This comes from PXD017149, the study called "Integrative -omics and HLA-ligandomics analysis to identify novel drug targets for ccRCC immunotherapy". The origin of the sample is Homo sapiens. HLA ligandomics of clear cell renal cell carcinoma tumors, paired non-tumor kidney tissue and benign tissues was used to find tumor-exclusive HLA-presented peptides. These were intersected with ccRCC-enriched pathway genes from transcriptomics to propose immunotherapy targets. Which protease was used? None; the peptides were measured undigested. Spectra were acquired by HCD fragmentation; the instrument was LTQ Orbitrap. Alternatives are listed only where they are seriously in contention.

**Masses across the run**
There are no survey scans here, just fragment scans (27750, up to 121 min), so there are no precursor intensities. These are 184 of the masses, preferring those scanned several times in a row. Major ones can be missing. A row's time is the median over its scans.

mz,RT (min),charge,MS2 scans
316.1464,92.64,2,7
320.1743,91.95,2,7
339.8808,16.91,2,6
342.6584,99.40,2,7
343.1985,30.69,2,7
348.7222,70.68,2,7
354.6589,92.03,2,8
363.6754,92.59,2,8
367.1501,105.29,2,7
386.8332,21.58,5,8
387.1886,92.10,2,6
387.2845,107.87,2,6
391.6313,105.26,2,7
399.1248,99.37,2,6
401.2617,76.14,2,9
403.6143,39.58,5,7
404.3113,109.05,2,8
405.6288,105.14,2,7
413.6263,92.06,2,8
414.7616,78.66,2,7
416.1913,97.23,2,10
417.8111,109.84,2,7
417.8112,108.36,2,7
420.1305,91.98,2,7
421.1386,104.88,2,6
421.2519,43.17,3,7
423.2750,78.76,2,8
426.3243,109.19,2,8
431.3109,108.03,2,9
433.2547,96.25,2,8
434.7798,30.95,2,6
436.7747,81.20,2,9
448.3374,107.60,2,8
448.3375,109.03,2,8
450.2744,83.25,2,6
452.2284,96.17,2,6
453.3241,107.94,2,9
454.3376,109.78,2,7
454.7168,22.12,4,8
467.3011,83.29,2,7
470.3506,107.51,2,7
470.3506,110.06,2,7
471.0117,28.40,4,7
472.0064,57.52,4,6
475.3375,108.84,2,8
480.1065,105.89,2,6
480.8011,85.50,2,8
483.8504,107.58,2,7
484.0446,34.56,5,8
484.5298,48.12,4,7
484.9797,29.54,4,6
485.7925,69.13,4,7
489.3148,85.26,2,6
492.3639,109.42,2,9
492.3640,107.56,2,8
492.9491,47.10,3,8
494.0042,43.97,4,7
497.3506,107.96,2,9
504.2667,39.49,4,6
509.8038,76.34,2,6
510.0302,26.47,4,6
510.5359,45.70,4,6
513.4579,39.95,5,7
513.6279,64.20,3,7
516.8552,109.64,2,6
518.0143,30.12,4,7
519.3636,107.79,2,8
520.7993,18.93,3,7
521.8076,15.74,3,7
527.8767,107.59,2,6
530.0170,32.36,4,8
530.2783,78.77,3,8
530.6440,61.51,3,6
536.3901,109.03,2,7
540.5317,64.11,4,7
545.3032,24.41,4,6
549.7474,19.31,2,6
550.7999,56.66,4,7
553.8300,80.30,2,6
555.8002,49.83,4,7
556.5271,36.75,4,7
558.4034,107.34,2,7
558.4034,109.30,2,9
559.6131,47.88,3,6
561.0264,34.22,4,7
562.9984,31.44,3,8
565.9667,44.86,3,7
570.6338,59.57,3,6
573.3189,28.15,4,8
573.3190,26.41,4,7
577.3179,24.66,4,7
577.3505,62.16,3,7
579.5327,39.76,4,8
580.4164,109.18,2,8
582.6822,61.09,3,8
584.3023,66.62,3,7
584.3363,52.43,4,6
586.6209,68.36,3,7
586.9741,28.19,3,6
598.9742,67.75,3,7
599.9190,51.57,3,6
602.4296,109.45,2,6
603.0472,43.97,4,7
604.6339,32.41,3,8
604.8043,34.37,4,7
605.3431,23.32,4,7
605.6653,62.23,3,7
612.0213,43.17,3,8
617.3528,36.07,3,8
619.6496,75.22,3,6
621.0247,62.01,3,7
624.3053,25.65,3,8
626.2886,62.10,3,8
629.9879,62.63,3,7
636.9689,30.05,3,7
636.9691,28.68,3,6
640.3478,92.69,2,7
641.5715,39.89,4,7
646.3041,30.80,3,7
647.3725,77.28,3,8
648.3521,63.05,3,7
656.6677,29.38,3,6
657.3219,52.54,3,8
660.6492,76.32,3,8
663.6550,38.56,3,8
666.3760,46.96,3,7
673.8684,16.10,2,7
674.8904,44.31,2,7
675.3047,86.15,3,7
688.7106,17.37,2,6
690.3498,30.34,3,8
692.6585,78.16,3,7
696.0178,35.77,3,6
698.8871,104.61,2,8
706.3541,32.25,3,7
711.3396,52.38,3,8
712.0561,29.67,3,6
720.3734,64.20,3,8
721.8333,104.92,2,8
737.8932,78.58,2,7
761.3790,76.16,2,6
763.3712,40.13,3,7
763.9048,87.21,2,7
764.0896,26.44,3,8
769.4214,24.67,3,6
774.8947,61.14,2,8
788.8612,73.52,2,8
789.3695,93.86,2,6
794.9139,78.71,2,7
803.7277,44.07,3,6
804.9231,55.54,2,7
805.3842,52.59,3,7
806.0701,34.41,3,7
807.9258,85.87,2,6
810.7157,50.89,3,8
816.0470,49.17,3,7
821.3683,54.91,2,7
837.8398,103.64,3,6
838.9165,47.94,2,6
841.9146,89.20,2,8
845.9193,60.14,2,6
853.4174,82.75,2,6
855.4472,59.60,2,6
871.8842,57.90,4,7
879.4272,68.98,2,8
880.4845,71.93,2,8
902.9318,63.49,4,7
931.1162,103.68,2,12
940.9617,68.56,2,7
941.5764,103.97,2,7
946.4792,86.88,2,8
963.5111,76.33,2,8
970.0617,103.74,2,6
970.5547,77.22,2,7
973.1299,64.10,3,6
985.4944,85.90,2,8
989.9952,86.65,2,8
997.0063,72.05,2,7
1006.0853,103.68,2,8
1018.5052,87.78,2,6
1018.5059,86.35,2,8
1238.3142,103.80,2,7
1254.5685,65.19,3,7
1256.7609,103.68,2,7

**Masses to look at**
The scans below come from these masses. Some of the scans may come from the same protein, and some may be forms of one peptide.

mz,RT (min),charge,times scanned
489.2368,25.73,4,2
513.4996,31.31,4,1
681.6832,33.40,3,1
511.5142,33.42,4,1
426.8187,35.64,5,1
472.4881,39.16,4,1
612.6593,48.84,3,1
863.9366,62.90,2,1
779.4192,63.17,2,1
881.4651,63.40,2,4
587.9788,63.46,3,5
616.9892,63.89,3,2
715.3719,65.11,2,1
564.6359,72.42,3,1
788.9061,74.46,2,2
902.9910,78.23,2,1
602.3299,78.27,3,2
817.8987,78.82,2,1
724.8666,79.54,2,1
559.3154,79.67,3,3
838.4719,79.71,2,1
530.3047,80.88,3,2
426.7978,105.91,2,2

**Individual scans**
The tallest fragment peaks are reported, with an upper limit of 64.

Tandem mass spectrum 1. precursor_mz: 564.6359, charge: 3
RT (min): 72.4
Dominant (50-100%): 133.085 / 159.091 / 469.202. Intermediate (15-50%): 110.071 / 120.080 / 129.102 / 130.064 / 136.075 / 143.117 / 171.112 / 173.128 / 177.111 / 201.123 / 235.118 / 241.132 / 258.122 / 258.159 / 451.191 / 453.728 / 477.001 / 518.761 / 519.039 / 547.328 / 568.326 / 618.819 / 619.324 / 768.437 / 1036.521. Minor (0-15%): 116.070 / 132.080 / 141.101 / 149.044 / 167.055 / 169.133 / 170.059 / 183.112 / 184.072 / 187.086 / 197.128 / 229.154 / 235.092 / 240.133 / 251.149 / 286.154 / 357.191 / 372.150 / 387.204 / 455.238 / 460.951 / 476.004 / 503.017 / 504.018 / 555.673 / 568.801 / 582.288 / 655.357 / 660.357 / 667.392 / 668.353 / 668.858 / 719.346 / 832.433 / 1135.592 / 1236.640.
Match: VAWVTVGFLHIPHSE
Match probability: 99%
Close rivals: -
From: Diamine oxidase [copper-containing] (AOC1, P19801)
Ions assigned:
159.091 imm(W)
469.202 y4
120.080 imm(F)
143.117 a2
110.071 imm(H)
1036.521 y9
171.112 b2
518.761 y9^2
619.324 y11^2 13C
618.819 y11^2
451.191 y4-H2O
235.092 y2
455.238 internal GFLH
719.346 y6
832.433 y7
357.191 b3
372.150 y3
1236.640 y11
582.288 y5
387.204 internal WVT
1135.592 y10
668.353 y12^2

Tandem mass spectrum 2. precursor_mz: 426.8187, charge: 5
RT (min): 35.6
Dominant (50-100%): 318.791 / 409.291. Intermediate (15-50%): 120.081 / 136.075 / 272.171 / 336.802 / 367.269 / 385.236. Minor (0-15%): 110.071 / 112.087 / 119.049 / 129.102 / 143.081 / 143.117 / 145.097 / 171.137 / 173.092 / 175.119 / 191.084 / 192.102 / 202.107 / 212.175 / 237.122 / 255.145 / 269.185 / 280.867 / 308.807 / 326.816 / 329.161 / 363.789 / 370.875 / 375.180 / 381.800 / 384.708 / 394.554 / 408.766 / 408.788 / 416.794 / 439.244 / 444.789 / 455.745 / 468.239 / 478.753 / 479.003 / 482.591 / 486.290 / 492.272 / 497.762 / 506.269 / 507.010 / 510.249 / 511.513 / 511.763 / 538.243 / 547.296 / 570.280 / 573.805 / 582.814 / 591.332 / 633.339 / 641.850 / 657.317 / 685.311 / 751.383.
Match: SMRYFFTSVSRPGRGEPR
Match probability: 90%
Close rivals: -
From: HLA class I histocompatibility antigen, A alpha chain (HLA-A, P04439)
Ions assigned:
136.075 imm(Y)
272.171 y2
120.081 imm(F)
497.762 y9-NH3^2
375.180 b3
547.296 y10-NH3^2
657.317 a5
685.311 b5
482.591 y13^3
506.269 y9^2
538.243 b4
175.119 y1
510.249 a4
370.875 y10^3
191.084 a2
384.708 y7^2
751.383 y7-NH3
255.145 y2-NH3
112.087 imm(R-NH3)

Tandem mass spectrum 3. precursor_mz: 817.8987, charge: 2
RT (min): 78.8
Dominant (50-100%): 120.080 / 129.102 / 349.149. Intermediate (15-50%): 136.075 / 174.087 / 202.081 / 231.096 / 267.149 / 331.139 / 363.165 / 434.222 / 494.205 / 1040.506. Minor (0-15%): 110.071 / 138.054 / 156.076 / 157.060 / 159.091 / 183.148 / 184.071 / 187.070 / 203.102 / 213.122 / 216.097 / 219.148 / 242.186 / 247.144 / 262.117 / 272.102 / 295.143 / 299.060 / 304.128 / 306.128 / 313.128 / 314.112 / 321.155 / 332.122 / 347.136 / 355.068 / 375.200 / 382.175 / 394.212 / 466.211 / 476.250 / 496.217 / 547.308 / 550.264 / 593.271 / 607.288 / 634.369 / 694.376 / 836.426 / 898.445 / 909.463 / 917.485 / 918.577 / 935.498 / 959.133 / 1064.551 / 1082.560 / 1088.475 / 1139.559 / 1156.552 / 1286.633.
Match: NSFFVMTNFLKTEG
Match probability: 99%
Close rivals: -
From: P2X purinoceptor 7 (P2RX7, Q99572)
Ions assigned:
120.080 imm(F)
349.149 b3
202.081 b2
434.222 y4
331.139 b3-H2O
363.165 internal TNF
174.087 a2
267.149 internal FF-CO
231.096 internal TE
494.205 internal MTNF
1040.506 y9
1139.559 y10
496.217 b4
375.200 internal NFL
295.143 internal FF
332.122 b3-NH3
187.070 y2-H2O
347.136 internal MTN
262.117 internal NF
382.175 internal SFF
1286.633 y11
547.308 y5
476.250 internal TNFL
216.097 internal TN
242.186 internal LK
219.148 internal FV-CO
184.071 b2-H2O
203.102 internal TE-CO
321.155 a3
909.463 y8
394.212 internal FFV
694.376 y6
247.144 internal FV
306.128 y3
1088.475 b9

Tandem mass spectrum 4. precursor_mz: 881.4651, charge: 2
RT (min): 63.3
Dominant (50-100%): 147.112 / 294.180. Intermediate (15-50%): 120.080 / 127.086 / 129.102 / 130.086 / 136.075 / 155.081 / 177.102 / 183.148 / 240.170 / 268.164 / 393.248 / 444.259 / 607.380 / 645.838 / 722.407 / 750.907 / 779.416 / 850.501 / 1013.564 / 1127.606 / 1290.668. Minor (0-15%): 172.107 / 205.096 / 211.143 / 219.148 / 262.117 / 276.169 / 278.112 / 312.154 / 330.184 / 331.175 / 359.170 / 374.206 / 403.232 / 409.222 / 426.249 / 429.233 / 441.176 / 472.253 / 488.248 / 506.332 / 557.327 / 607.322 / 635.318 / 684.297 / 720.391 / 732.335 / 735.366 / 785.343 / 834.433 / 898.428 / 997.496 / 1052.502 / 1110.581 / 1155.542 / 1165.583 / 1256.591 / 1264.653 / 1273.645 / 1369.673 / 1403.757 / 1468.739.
Match: GFGPIYNYKDTIVFK
Match probability: 99%
Close rivals: -
From: C4b-binding protein alpha chain (C4BPA, P04003)
Ions assigned:
294.180 y2
147.112 y1
183.148 internal PI-CO
1290.668 y10
129.102 y1-H2O
120.080 imm(F)
1127.606 y9
155.081 internal GP
177.102 a2
393.248 y3
779.416 y13^2
1013.564 y8
444.259 a5
130.086 y1-NH3
268.164 internal GPI
850.501 y7
607.380 y5
722.407 y6
127.086 internal GP-CO
750.907 y12^2
645.838 y10^2
136.075 imm(Y)
205.096 b2
211.143 internal PI
262.117 b3
1256.591 b11
276.169 y2-H2O
278.112 internal YN
472.253 b5
1369.673 b12
607.322 a6
359.170 b4
1110.581 y9-NH3
331.175 a4
506.332 y4
1273.645 y10-NH3
1403.757 y11
429.233 internal DTIV
1468.739 b13
488.248 internal PIYN
635.318 b6
374.206 internal PIY
1155.542 b10
732.335 b7-NH3
441.176 internal YNY

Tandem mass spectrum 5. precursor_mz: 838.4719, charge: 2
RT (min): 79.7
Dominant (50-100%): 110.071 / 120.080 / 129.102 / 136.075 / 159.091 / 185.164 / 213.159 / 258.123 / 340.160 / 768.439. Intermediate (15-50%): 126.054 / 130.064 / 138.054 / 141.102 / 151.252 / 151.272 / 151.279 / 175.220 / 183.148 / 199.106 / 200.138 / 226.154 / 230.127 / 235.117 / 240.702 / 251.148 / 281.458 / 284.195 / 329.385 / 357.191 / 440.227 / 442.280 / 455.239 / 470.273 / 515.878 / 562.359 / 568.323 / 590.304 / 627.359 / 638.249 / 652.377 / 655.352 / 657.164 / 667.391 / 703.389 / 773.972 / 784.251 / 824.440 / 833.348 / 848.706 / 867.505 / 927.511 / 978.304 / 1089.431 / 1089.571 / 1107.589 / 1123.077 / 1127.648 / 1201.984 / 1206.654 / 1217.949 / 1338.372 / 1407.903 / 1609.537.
Match: LVAWVTVGFLHIPHS
Match probability: 99%
Close rivals: -
From: Diamine oxidase [copper-containing] (AOC1, P19801)
Ions assigned:
340.160 y3
120.080 imm(F)
213.159 b2
159.091 imm(W)
185.164 a2
110.071 imm(H)
284.195 b3
1107.589 y10
442.280 a4
470.273 b4
455.239 internal GFLH
1206.654 y11
652.377 b6-H2O
1089.571 y10-H2O
590.304 y5
357.191 internal VAW
703.389 y6

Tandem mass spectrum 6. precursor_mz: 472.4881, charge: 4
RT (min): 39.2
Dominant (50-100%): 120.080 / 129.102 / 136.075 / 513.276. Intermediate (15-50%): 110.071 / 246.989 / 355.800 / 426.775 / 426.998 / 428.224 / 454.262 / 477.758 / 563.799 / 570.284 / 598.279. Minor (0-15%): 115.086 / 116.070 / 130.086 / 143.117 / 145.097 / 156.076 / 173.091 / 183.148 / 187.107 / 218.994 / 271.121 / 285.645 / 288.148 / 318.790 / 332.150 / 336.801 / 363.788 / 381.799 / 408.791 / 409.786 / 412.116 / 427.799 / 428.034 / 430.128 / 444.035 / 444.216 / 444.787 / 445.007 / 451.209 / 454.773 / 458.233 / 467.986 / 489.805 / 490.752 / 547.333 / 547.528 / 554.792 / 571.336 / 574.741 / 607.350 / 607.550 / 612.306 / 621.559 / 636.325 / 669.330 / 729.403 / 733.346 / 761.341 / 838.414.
Match: MRYFFTSVSRPGRGEP
Match probability: 98%
Close rivals: -
From: HLA class I histocompatibility antigen, A alpha chain (HLA-A, P04439)
Ions assigned:
136.075 imm(Y)
120.080 imm(F)
598.279 b4
477.758 y9^2
428.224 y8^2
570.284 a4
612.306 y6
116.070 y1
451.209 b3
838.414 y8-NH3
288.148 b2
271.121 b2-NH3
636.325 y12-H2O^2
458.233 y4
467.986 p-H2O^4

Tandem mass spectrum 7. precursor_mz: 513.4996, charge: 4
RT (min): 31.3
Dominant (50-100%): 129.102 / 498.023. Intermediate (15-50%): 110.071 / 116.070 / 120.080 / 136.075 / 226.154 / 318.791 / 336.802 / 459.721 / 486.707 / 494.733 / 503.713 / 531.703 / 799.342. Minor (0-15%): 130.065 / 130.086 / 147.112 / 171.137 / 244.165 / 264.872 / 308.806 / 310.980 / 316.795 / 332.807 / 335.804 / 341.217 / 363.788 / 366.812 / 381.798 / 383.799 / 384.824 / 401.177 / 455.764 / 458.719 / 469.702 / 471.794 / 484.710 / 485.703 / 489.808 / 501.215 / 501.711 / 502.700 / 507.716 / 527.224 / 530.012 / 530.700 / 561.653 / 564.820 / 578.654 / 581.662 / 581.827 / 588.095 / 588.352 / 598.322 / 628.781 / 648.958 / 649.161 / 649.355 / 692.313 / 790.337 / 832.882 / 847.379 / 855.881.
Match: EEQRYTCHVQHEGLPKP
Match probability: 90%
Close rivals: -
From: HLA class I histocompatibility antigen, A alpha chain (HLA-A, P04439) (or a close relative)
Ions assigned:
226.154 y2-H2O
116.070 y1
110.071 imm(H)
136.075 imm(Y)
799.342 b13^2
790.337 b6-NH3
244.165 y2
628.781 b10-H2O^2
855.881 b14^2
341.217 y3

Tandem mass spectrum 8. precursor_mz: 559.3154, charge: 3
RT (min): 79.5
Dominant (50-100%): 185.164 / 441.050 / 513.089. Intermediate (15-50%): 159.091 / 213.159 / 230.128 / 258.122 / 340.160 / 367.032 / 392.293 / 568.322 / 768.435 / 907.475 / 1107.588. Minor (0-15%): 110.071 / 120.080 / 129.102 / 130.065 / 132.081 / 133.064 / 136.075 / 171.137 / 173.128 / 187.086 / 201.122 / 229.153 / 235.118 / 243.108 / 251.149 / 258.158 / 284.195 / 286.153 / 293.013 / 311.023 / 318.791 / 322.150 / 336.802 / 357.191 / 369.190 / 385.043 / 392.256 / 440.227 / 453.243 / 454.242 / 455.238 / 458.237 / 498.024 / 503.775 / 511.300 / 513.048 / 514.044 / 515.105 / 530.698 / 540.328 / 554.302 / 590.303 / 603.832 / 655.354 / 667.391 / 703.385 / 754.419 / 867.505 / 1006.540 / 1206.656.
The same neutral mass as scan 5, in a different charge state and at about the same time. The peaks in common include that scan's b2, b3, y3, y5, y6, y10 and y11.
Match: LVAWVTVGFLHIPHS
Match probability: 99%
Close rivals: -
From: Diamine oxidase [copper-containing] (AOC1, P19801)
Ions assigned:
185.164 a2
213.159 b2
340.160 y3
159.091 imm(W)
907.475 y8
1107.588 y10
120.080 imm(F)
455.238 internal GFLH
554.302 y10^2
357.191 internal VAW
110.071 imm(H)
454.242 y8^2
284.195 b3
322.150 y3-H2O
590.303 y5
243.108 y2
453.243 y4
1206.656 y11
1006.540 y9
603.832 y11^2
458.237 internal AWVT
503.775 y9^2
511.300 internal FLHI
703.385 y6

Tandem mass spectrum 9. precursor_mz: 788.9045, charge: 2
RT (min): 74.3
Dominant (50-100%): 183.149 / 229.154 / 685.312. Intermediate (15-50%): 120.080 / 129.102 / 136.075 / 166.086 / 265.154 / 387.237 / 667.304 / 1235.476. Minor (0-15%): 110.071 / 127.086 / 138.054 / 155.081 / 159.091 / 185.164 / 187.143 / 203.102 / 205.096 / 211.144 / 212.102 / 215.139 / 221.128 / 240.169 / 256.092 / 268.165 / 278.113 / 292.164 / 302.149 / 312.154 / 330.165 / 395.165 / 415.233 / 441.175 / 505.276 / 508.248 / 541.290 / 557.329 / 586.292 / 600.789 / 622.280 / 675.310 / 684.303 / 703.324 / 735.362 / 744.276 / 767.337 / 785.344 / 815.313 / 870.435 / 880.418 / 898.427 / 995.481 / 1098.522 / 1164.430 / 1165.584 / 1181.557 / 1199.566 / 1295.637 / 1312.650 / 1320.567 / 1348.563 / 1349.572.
Match: FGPIYNYKDTIVF
Match probability: 99%
Close rivals: -
From: C4b-binding protein alpha chain (C4BPA, P04003)
Ions assigned:
120.080 imm(F)
265.154 y2
166.086 y1
387.237 a4
136.075 imm(Y)
1199.566 b10
302.149 b3
268.165 internal GPI
1181.557 b10-H2O
675.310 b6-NH3
1312.650 b11
205.096 b2
1295.637 b11-NH3
415.233 b4
441.175 internal YNY
330.165 internal DTI
1098.522 b9
312.154 internal DTI-H2O

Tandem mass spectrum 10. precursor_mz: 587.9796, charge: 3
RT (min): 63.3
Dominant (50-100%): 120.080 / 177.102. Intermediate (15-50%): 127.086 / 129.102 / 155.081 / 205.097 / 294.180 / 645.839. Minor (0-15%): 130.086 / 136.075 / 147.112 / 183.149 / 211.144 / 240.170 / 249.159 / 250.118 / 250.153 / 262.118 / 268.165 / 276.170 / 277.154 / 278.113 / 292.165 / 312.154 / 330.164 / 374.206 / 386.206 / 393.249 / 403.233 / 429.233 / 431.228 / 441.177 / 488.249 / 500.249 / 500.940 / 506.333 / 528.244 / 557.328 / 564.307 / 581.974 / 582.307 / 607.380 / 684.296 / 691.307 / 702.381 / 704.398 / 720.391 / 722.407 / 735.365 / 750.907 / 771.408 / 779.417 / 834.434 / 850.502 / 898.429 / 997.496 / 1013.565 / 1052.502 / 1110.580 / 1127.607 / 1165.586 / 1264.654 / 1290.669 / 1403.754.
Same neutral mass as scan 4, at another charge and at about the same time. Shared peaks include scan 4's y7, y8, y9, y10, y10^2, y11, y12^2 and y13^2.
Match: GFGPIYNYKDTIVFK
Match probability: 99%
Close rivals: -
From: C4b-binding protein alpha chain (C4BPA, P04003)
Ions assigned:
177.102 a2
120.080 imm(F)
294.180 y2
155.081 internal GP
645.839 y10^2
205.097 b2
127.086 internal GP-CO
129.102 y1-H2O
147.112 y1
779.417 y13^2
183.149 internal PI-CO
722.407 y6
702.381 y11^2
136.075 imm(Y)
1127.607 y9
268.165 internal GPI
500.940 y12^3
850.502 y7
1290.669 y10
393.249 y3
130.086 y1-NH3
1013.565 y8
750.907 y12^2
607.380 y5
278.113 internal YN
211.144 internal PI
262.118 b3
564.307 y9^2
276.170 y2-H2O
1110.580 y9-NH3
582.307 p-NH3^3
429.233 internal DTIV
330.164 internal DTI
488.249 internal PIYN
506.333 y4
312.154 internal DTI-H2O
250.118 internal YN-CO
292.165 internal YK
431.228 internal GPIY
374.206 internal PIY
277.154 y2-NH3
1403.754 y11
704.398 y6-H2O
441.177 internal YNY
581.974 p-H2O^3

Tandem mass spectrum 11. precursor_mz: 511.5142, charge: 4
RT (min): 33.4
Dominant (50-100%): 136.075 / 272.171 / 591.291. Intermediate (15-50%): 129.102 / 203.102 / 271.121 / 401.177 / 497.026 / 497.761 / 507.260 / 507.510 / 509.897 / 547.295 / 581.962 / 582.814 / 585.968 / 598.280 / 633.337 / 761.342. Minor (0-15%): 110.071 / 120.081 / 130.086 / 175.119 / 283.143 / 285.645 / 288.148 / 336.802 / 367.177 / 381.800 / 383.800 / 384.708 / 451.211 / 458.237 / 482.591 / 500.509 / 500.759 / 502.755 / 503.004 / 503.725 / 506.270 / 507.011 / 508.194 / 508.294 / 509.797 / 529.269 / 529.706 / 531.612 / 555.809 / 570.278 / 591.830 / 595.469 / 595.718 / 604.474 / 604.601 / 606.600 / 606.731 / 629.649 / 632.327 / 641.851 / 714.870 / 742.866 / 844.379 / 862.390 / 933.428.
Relative to scan 2, this peptide measures about 87.03 Da lighter. The peaks in common include scan 2's y1, y2, y7^2, y9^2 and y13^3. Shifted by that mass: scan 2's b3 to 288.148 (b2 here), b4 to 451.211 (b3 here), b5 to 598.280 (b4 here).
Match: MRYFFTSVSRPGRGEPR
Match probability: 99%
Close rivals: -
From: HLA class I histocompatibility antigen, A alpha chain (HLA-A, P04439)
Ions assigned:
272.171 y2
136.075 imm(Y)
591.291 b15^3
598.280 b4
497.761 y9-NH3^2
547.295 y10-NH3^2
507.260 p-NH3^4
585.968 y15^3
507.510 p-NH3^4 13C
271.121 b2-NH3
120.081 imm(F)
507.011 p-H2O^4
175.119 y1
531.612 y14^3
288.148 b2
933.428 b7
529.269 b13^3
555.809 y10^2
384.708 y7^2
482.591 y13^3
458.237 y4
451.211 b3
714.870 y13-NH3^2
506.270 y9^2

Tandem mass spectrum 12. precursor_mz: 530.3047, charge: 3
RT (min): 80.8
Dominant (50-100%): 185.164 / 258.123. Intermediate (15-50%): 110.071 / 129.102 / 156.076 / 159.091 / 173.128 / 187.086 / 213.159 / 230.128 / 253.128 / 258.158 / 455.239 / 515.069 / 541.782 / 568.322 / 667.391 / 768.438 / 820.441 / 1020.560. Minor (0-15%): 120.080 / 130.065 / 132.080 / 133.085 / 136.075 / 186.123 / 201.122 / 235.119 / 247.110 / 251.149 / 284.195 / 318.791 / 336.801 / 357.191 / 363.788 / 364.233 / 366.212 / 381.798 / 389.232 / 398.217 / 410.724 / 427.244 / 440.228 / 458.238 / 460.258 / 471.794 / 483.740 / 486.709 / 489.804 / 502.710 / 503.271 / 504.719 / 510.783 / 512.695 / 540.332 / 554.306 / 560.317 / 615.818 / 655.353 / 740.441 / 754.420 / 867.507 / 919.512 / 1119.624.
Relative to scan 8, the neutral mass is about 87.03 Da lighter. Shared peaks include scan 8's b2 and b3. Moved by the same mass: scan 8's y2 to 156.076 (y1 here), y3 to 253.128 (y2 here), y4 to 366.212 (y3 here), y5 to 503.271 (y4 here), y8 to 820.441 (y7 here).
Match: LVAWVTVGFLHIPH
Match probability: 99%
Close rivals: -
From: Diamine oxidase [copper-containing] (AOC1, P19801)
Ions assigned:
185.164 a2
213.159 b2
253.128 y2
159.091 imm(W)
110.071 imm(H)
820.441 y7
156.076 y1
1020.560 y9
455.239 internal GFLH
120.080 imm(F)
357.191 internal VAW
510.783 y9^2
235.119 y2-H2O
284.195 b3
919.512 y8
560.317 y10^2
458.238 internal AWVT
460.258 y8^2
366.212 y3
1119.624 y10
503.271 y4
398.217 internal FLH
410.724 y7^2
364.233 internal LHI

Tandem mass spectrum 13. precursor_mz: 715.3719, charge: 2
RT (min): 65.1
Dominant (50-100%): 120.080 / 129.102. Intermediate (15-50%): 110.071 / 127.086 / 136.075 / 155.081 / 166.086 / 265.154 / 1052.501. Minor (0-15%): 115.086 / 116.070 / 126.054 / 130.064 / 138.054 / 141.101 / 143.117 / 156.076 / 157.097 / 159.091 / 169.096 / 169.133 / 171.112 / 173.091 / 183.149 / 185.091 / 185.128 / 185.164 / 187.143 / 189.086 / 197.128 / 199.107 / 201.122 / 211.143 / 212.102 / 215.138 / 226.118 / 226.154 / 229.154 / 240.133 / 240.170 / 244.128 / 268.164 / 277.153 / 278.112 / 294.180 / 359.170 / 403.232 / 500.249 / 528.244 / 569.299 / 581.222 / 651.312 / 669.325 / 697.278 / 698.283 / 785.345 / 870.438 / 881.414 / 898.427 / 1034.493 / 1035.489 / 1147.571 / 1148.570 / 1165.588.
Compared with scan 9, this peptide measures about 147.07 Da lighter. Shared peaks include scan 9's y1 and y2. Shifted by that mass: that scan's b3 to 155.081 (b2 here), b4 to 268.164 (b3 here), b10 to 1052.501 (b9 here), b11 to 1165.588 (b10 here).
Match: GPIYNYKDTIVF
Match probability: 90%
Close rivals: -
From: C4b-binding protein alpha chain (C4BPA, P04003)
Ions assigned:
120.080 imm(F)
136.075 imm(Y)
155.081 b2
127.086 a2
166.086 y1
1052.501 b9
265.154 y2
1165.588 b10
268.164 b3
183.149 internal PI-CO
1035.489 b9-H2O 13C
1034.493 b9-H2O
240.170 a3
1147.571 b10-H2O
278.112 internal YN
215.138 internal TI
528.244 b5-NH3
651.312 internal PIYNY
197.128 internal TI-H2O
187.143 internal TI-CO
211.143 internal PI
277.153 internal IY
244.128 internal KD

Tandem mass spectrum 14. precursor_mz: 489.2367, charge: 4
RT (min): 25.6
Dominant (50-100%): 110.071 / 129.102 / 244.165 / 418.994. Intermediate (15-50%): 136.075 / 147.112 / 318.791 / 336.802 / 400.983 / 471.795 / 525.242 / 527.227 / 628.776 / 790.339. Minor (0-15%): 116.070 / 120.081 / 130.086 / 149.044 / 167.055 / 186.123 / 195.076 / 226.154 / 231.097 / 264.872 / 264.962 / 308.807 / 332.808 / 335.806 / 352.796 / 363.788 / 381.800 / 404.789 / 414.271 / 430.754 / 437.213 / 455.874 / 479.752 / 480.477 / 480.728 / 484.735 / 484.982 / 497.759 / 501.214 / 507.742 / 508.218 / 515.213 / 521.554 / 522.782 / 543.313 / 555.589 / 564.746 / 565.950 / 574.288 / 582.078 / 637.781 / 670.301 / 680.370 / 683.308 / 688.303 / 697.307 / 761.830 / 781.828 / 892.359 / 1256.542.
Match: EEQRYTCHVQHEGLPK
Match probability: 99%
Close rivals: -
From: HLA class I histocompatibility antigen, A alpha chain (HLA-A, P04439) (or a close relative)
Ions assigned:
110.071 imm(H)
129.102 y1-H2O
244.165 y2
136.075 imm(Y)
790.339 b6-NH3
628.776 b10-H2O^2
525.242 b4-H2O
147.112 y1
515.213 b8-H2O^2
226.154 y2-H2O
414.271 y4
543.313 y5
130.086 y1-NH3
697.307 b11-H2O^2
484.735 p-H2O^4
892.359 b7-H2O
484.982 p-NH3^4
688.303 b5-H2O
565.950 y14^3
680.370 y6
231.097 a2
564.746 b9-H2O^2
437.213 internal HEGL
522.782 y9^2
1256.542 b10-H2O
574.288 y10^2
761.830 b12-H2O^2
637.781 b10^2

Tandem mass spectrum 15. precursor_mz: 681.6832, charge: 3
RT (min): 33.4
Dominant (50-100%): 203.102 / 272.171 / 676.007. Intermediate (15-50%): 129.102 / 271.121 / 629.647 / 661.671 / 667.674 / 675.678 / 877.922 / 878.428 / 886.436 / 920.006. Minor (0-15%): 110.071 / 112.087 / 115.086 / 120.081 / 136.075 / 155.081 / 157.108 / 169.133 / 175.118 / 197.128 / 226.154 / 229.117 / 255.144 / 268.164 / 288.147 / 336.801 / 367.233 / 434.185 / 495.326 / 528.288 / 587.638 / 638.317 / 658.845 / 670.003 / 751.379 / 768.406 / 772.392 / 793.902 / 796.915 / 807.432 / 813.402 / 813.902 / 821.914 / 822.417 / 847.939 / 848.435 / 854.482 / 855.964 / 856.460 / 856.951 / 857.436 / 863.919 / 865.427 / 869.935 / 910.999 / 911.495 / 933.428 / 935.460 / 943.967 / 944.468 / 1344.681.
Same neutral mass as scan 11, at another charge and at about the same time. The peaks in common include that scan's b2, b7, y1 and y2.
Match: MRYFFTSVSRPGRGEPR
Match probability: 90%
Close rivals: -
From: HLA class I histocompatibility antigen, A alpha chain (HLA-A, P04439)
Ions assigned:
676.007 p-NH3^3
272.171 y2
878.428 b15-NH3^2 13C
877.922 b15-NH3^2
675.678 p-H2O^3
886.436 b15^2
271.121 b2-NH3
638.317 b10^2
822.417 b14^2 13C
136.075 imm(Y)
821.914 b14^2
869.935 y15-NH3^2
157.108 y1-H2O
175.118 y1
288.147 b2
155.081 internal PG
120.081 imm(F)
813.902 b14-NH3^2 13C
768.406 y7
813.402 b14-NH3^2
796.915 y14^2
751.379 y7-NH3
933.428 b7
434.185 b3-NH3
255.144 y2-NH3
112.087 imm(R-NH3)

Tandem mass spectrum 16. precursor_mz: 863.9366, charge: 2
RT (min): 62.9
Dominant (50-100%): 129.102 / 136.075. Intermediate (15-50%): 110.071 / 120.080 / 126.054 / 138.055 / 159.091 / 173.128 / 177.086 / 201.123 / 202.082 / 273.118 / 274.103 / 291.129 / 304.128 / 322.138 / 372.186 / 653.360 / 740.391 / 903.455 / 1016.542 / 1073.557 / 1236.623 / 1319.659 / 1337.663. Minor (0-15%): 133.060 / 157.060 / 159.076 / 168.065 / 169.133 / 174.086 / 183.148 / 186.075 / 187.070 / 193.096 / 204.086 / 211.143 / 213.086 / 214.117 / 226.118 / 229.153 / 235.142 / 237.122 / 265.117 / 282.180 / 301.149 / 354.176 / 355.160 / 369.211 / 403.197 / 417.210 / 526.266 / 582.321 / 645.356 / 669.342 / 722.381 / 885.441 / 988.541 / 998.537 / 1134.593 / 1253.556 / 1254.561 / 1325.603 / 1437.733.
Match: KNEPLASYLGYTVNSA
Match probability: 99%
Close rivals: -
From: Integrin alpha-1 (ITGA1, P56199)
Ions assigned:
136.075 imm(Y)
202.082 internal NS
304.128 internal ASY-H2O
1073.557 b10
273.118 y3-H2O
1319.659 b12-H2O
1016.542 b9
372.186 b3
291.129 y3
903.455 b8
201.123 internal TV
173.128 internal TV-CO
653.360 b6
274.103 y3-NH3
177.086 y2
1236.623 b11
322.138 internal ASY
740.391 b7
1337.663 b12
183.148 internal PL-CO
159.076 y2-H2O
214.117 internal VN
174.086 internal NS-CO
226.118 b2-NH3
211.143 internal PL
355.160 b3-NH3
645.356 internal PLASYL
301.149 internal VNS
354.176 b3-H2O
722.381 b7-H2O
582.321 b5
369.211 internal PLAS
998.537 b9-H2O
885.441 b8-H2O
669.342 b12^2
265.117 internal YT
988.541 a9
237.122 internal YT-CO
282.180 internal PLA

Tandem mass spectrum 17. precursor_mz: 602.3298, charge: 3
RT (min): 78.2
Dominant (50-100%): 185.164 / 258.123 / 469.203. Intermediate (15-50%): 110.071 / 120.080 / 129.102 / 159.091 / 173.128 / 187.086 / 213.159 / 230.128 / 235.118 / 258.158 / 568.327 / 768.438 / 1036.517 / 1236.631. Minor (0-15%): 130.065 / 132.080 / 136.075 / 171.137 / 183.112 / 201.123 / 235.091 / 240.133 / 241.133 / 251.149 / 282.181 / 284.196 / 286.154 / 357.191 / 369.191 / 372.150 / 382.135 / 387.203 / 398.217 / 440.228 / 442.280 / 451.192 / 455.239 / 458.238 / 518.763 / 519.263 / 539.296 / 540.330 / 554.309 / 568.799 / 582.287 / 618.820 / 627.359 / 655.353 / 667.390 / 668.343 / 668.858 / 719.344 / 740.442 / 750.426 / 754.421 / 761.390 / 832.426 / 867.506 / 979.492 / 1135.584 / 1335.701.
Relative to scan 1, this peptide measures about 113.08 Da heavier. Shared peaks include that scan's y5, y6, y7, y9, y9^2, y10, y11 and y11^2. Moved by the same mass: scan 1's b2 to 284.196 (b3 here).
Match: LVAWVTVGFLHIPHSE
Match probability: 99%
Close rivals: -
From: Diamine oxidase [copper-containing] (AOC1, P19801)
Ions assigned:
185.164 a2
258.123 internal AW
469.203 y4
213.159 b2
1036.517 y9
159.091 imm(W)
230.128 internal AW-CO
173.128 internal VT-CO
120.080 imm(F)
110.071 imm(H)
1236.631 y11
258.158 internal WV-CO
235.118 internal PH
357.191 internal VAW
201.123 internal VT
451.192 y4-H2O
372.150 y3
284.196 b3
582.287 y5
618.820 y11^2
719.344 y6
455.239 internal GFLH
1135.584 y10
286.154 internal WV
519.263 y9^2 13C
235.091 y2
458.238 internal AWVT
387.203 internal WVT
832.426 y7
518.763 y9^2
369.191 internal WVT-H2O
183.112 internal VT-H2O
251.149 internal LH
979.492 y8
761.390 y13^2
1335.701 y12
398.217 internal FLH

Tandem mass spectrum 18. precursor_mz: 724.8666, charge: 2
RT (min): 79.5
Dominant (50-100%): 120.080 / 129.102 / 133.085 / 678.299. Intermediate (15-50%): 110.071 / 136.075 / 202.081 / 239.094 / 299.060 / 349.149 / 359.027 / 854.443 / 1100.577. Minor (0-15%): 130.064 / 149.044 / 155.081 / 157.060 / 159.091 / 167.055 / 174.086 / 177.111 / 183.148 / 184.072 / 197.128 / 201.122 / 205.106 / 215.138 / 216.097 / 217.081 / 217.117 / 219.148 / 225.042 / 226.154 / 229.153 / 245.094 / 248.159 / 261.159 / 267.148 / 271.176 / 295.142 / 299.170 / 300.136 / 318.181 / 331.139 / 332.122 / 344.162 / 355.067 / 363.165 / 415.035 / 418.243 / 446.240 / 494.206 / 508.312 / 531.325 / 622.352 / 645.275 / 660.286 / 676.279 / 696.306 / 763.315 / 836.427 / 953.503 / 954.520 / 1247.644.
Against scan 3, this peptide measures about 186.06 Da lighter. The peaks in common include that scan's b2 and b3. Shifted by that mass: that scan's y4 to 248.159 (y2 here), y6 to 508.312 (y4 here), y9 to 854.443 (y7 here), y10 to 953.503 (y8 here), y11 to 1100.577 (y9 here).
Match: NSFFVMTNFLKT
Match probability: 99%
Close rivals: -
From: P2X purinoceptor 7 (P2RX7, Q99572)
Ions assigned:
120.080 imm(F)
349.149 b3
854.443 y7
1100.577 y9
202.081 b2
331.139 b3-H2O
953.503 y8
248.159 y2
494.206 internal MTNF
508.312 y4
363.165 internal TNF
174.086 a2
836.427 y7-H2O
184.072 b2-H2O
1247.644 y10
332.122 b3-NH3
622.352 y5

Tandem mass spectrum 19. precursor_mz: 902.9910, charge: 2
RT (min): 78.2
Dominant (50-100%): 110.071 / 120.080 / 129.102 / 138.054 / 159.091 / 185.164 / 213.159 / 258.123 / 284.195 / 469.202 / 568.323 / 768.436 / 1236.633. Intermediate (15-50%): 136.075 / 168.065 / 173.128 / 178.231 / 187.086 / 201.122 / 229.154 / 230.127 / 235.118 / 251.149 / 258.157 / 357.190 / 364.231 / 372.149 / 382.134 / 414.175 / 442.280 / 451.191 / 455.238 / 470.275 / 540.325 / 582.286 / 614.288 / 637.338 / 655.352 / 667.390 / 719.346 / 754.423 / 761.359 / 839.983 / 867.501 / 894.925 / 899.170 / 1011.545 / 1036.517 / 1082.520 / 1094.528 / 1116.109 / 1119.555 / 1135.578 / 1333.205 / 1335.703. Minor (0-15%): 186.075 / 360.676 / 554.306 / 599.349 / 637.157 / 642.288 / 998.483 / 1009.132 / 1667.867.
Same neutral mass as scan 17, at another charge and at about the same time. Shared peaks include that scan's y3, y4, y5, y6, y9, y10, y11 and y12.
Match: LVAWVTVGFLHIPHSE
Match probability: 99%
Close rivals: -
From: Diamine oxidase [copper-containing] (AOC1, P19801)
Ions assigned:
469.202 y4
185.164 a2
159.091 imm(W)
120.080 imm(F)
213.159 b2
284.195 b3
110.071 imm(H)
1236.633 y11
455.238 internal GFLH
357.190 internal VAW
1036.517 y9
470.275 b4
442.280 a4
372.149 y3
1135.578 y10
451.191 y4-H2O
1335.703 y12
582.286 y5
719.346 y6
364.231 internal LHI

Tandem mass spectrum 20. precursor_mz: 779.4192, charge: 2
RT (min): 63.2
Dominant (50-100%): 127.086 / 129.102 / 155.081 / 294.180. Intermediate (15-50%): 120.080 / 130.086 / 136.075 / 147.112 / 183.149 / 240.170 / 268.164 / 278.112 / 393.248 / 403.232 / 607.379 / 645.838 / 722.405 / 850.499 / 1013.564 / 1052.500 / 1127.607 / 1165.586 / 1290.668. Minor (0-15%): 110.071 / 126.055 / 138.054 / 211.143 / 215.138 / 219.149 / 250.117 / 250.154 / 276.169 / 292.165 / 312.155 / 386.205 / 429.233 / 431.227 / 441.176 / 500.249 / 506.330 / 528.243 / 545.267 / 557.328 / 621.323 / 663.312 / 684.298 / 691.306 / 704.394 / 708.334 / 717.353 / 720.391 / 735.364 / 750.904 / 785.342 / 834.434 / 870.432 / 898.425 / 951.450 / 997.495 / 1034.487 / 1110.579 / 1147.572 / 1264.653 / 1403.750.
Relative to scan 13, this peptide measures about 128.09 Da heavier. Recurring here: scan 13's b2, b3, b9 and b10. Moved by the same mass: that scan's y1 to 294.180 (y2 here), y2 to 393.248 (y3 here).
Match: GPIYNYKDTIVFK
Match probability: 99%
Close rivals: -
From: C4b-binding protein alpha chain (C4BPA, P04003)
Ions assigned:
155.081 b2
294.180 y2
129.102 y1-H2O
127.086 a2
120.080 imm(F)
147.112 y1
268.164 b3
1127.607 y9
1290.668 y10
136.075 imm(Y)
1013.564 y8
240.170 a3
393.248 y3
130.086 y1-NH3
850.499 y7
1052.500 b9
1165.586 b10
607.379 y5
722.405 y6
183.149 internal PI-CO
645.838 y10^2
403.232 a4
278.112 internal YN
528.243 b5-NH3
276.169 y2-H2O
1264.653 b11
1147.572 b10-H2O
1403.750 y11
250.154 b3-H2O
1110.579 y9-NH3
431.227 b4
691.306 b6-NH3
429.233 internal DTIV
506.330 y4
951.450 b8
292.165 internal YK
708.334 b6
1034.487 b9-H2O
250.117 internal YN-CO
750.904 y12^2
211.143 internal PI
215.138 internal TI
704.394 y6-H2O
545.267 b5
441.176 internal YNY

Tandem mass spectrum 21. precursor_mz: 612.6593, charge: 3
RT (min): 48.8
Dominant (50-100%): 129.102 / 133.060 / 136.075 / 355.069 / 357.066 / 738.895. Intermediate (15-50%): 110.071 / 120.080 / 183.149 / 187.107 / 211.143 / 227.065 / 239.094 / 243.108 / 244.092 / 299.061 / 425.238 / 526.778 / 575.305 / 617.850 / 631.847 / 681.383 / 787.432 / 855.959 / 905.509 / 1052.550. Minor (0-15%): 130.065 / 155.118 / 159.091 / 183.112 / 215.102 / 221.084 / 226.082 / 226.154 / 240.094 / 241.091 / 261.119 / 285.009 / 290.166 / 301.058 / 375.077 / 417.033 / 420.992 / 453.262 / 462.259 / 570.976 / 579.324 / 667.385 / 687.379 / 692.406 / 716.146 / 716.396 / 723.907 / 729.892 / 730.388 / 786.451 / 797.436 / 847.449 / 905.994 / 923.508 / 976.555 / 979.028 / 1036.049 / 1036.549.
Match: KPVNTFVHEPLVDVQN
Match probability: 99%
Close rivals: -
From: Ribonuclease pancreatic (RNASE1, P07998)
Ions assigned:
738.895 b13^2
133.060 y1
120.080 imm(F)
425.238 internal PLVD
631.847 b11^2
1052.550 b9
110.071 imm(H)
575.305 b10^2
526.778 b9^2
244.092 y2-NH3
243.108 y2-H2O
681.383 b12^2
730.388 b13-H2O^2 13C
786.451 b7
729.892 b13-H2O^2
923.508 b8
261.119 y2
462.259 b8^2
687.379 b6
226.154 b2

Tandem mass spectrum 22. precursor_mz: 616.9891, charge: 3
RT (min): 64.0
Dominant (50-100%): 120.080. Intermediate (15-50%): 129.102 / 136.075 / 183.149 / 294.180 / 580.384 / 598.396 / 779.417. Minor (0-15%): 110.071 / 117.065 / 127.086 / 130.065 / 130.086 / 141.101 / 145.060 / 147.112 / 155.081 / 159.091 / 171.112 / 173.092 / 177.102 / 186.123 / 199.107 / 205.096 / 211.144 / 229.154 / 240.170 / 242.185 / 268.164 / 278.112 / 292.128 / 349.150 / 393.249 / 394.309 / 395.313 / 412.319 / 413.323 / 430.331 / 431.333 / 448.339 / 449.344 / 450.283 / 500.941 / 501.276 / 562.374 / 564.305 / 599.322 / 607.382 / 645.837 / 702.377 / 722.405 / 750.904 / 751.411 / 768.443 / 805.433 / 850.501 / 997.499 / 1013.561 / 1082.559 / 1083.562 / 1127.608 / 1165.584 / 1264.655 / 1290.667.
Relative to scan 10, this peptide measures about 87.03 Da heavier. The peaks in common include that scan's y8, y9, y9^2, y10, y10^2, y11^2, y12^2 and y13^2. Moved by the same mass: scan 10's b2 to 292.128 (b3 here), b3 to 349.150 (b4 here).
Match: SGFGPIYNYKDTIVFK
Match probability: 99%
Close rivals: -
From: C4b-binding protein alpha chain (C4BPA, P04003)
Ions assigned:
120.080 imm(F)
129.102 y1-H2O
294.180 y2
136.075 imm(Y)
183.149 internal PI-CO
779.417 y13^2
645.837 y10^2
155.081 internal GP
147.112 y1
211.144 internal PI
1290.667 y10
1127.608 y9
127.086 internal GP-CO
177.102 internal GF-CO
751.411 y12^2 13C
750.904 y12^2
145.060 b2
117.065 a2
393.249 y3
850.501 y7
1013.561 y8
722.405 y6
268.164 internal GPI
130.086 y1-NH3
607.382 y5
292.128 b3
702.377 y11^2
205.096 internal GF
564.305 y9^2
278.112 internal YN
349.150 b4

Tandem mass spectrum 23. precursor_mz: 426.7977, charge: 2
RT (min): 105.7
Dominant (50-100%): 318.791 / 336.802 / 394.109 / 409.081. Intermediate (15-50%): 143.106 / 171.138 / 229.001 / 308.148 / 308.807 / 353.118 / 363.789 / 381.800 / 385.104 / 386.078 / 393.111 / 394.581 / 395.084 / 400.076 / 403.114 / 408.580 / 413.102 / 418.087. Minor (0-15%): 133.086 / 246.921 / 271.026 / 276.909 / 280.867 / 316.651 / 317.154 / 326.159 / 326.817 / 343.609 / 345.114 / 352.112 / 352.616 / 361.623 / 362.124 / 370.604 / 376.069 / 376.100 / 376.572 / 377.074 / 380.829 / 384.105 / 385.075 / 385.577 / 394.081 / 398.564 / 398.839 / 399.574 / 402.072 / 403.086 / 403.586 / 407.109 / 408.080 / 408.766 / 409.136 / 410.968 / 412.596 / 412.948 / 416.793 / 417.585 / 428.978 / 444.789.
Match: unassigned

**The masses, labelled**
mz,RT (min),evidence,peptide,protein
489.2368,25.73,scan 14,EEQRYTCHVQHEGLPK,HLA-A (or a close relative)
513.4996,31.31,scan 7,EEQRYTCHVQHEGLPKP,HLA-A (or a close relative)
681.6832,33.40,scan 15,MRYFFTSVSRPGRGEPR,HLA-A
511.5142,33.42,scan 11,MRYFFTSVSRPGRGEPR,HLA-A
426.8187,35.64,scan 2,SMRYFFTSVSRPGRGEPR,HLA-A
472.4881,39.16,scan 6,MRYFFTSVSRPGRGEP,HLA-A
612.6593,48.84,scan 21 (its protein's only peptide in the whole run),KPVNTFVHEPLVDVQN,RNASE1 (rests on one peptide)
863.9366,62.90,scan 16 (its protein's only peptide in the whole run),KNEPLASYLGYTVNSA,ITGA1 (rests on one peptide)
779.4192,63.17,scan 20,GPIYNYKDTIVFK,C4BPA
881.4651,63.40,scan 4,GFGPIYNYKDTIVFK,C4BPA
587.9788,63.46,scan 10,GFGPIYNYKDTIVFK,C4BPA
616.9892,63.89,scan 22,SGFGPIYNYKDTIVFK,C4BPA
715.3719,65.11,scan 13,GPIYNYKDTIVF,C4BPA
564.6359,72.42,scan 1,VAWVTVGFLHIPHSE,AOC1
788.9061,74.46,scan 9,FGPIYNYKDTIVF,C4BPA
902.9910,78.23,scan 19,LVAWVTVGFLHIPHSE,AOC1
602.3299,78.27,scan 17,LVAWVTVGFLHIPHSE,AOC1
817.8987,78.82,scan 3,NSFFVMTNFLKTEG,P2RX7
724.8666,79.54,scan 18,NSFFVMTNFLKT,P2RX7
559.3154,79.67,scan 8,LVAWVTVGFLHIPHS,AOC1
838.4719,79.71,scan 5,LVAWVTVGFLHIPHS,AOC1
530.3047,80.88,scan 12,LVAWVTVGFLHIPH,AOC1
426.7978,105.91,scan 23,unknown,-

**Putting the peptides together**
- Scans 1, 5, 8, 12, 17 and 19: 4 peptides of Diamine oxidase [copper-containing] (AOC1, P19801). These scans cover residues 665-680 of its 751 residues.
- Scans 2, 6, 7, 11, 14 and 15: 5 peptides of HLA class I histocompatibility antigen, A alpha chain (HLA-A, P04439). These scans cover residues 28-45 and 277-293 of its 365 residues. 2 of the peptides could also come from a close relative.
- Scans 3 and 18: 2 peptides of P2X purinoceptor 7 (P2RX7, Q99572). These scans cover residues 100-113 of its 595 residues.
- Scans 4, 9, 10, 13, 20 and 22: 5 peptides of C4b-binding protein alpha chain (C4BPA, P04003). These scans cover residues 251-266 of its 597 residues.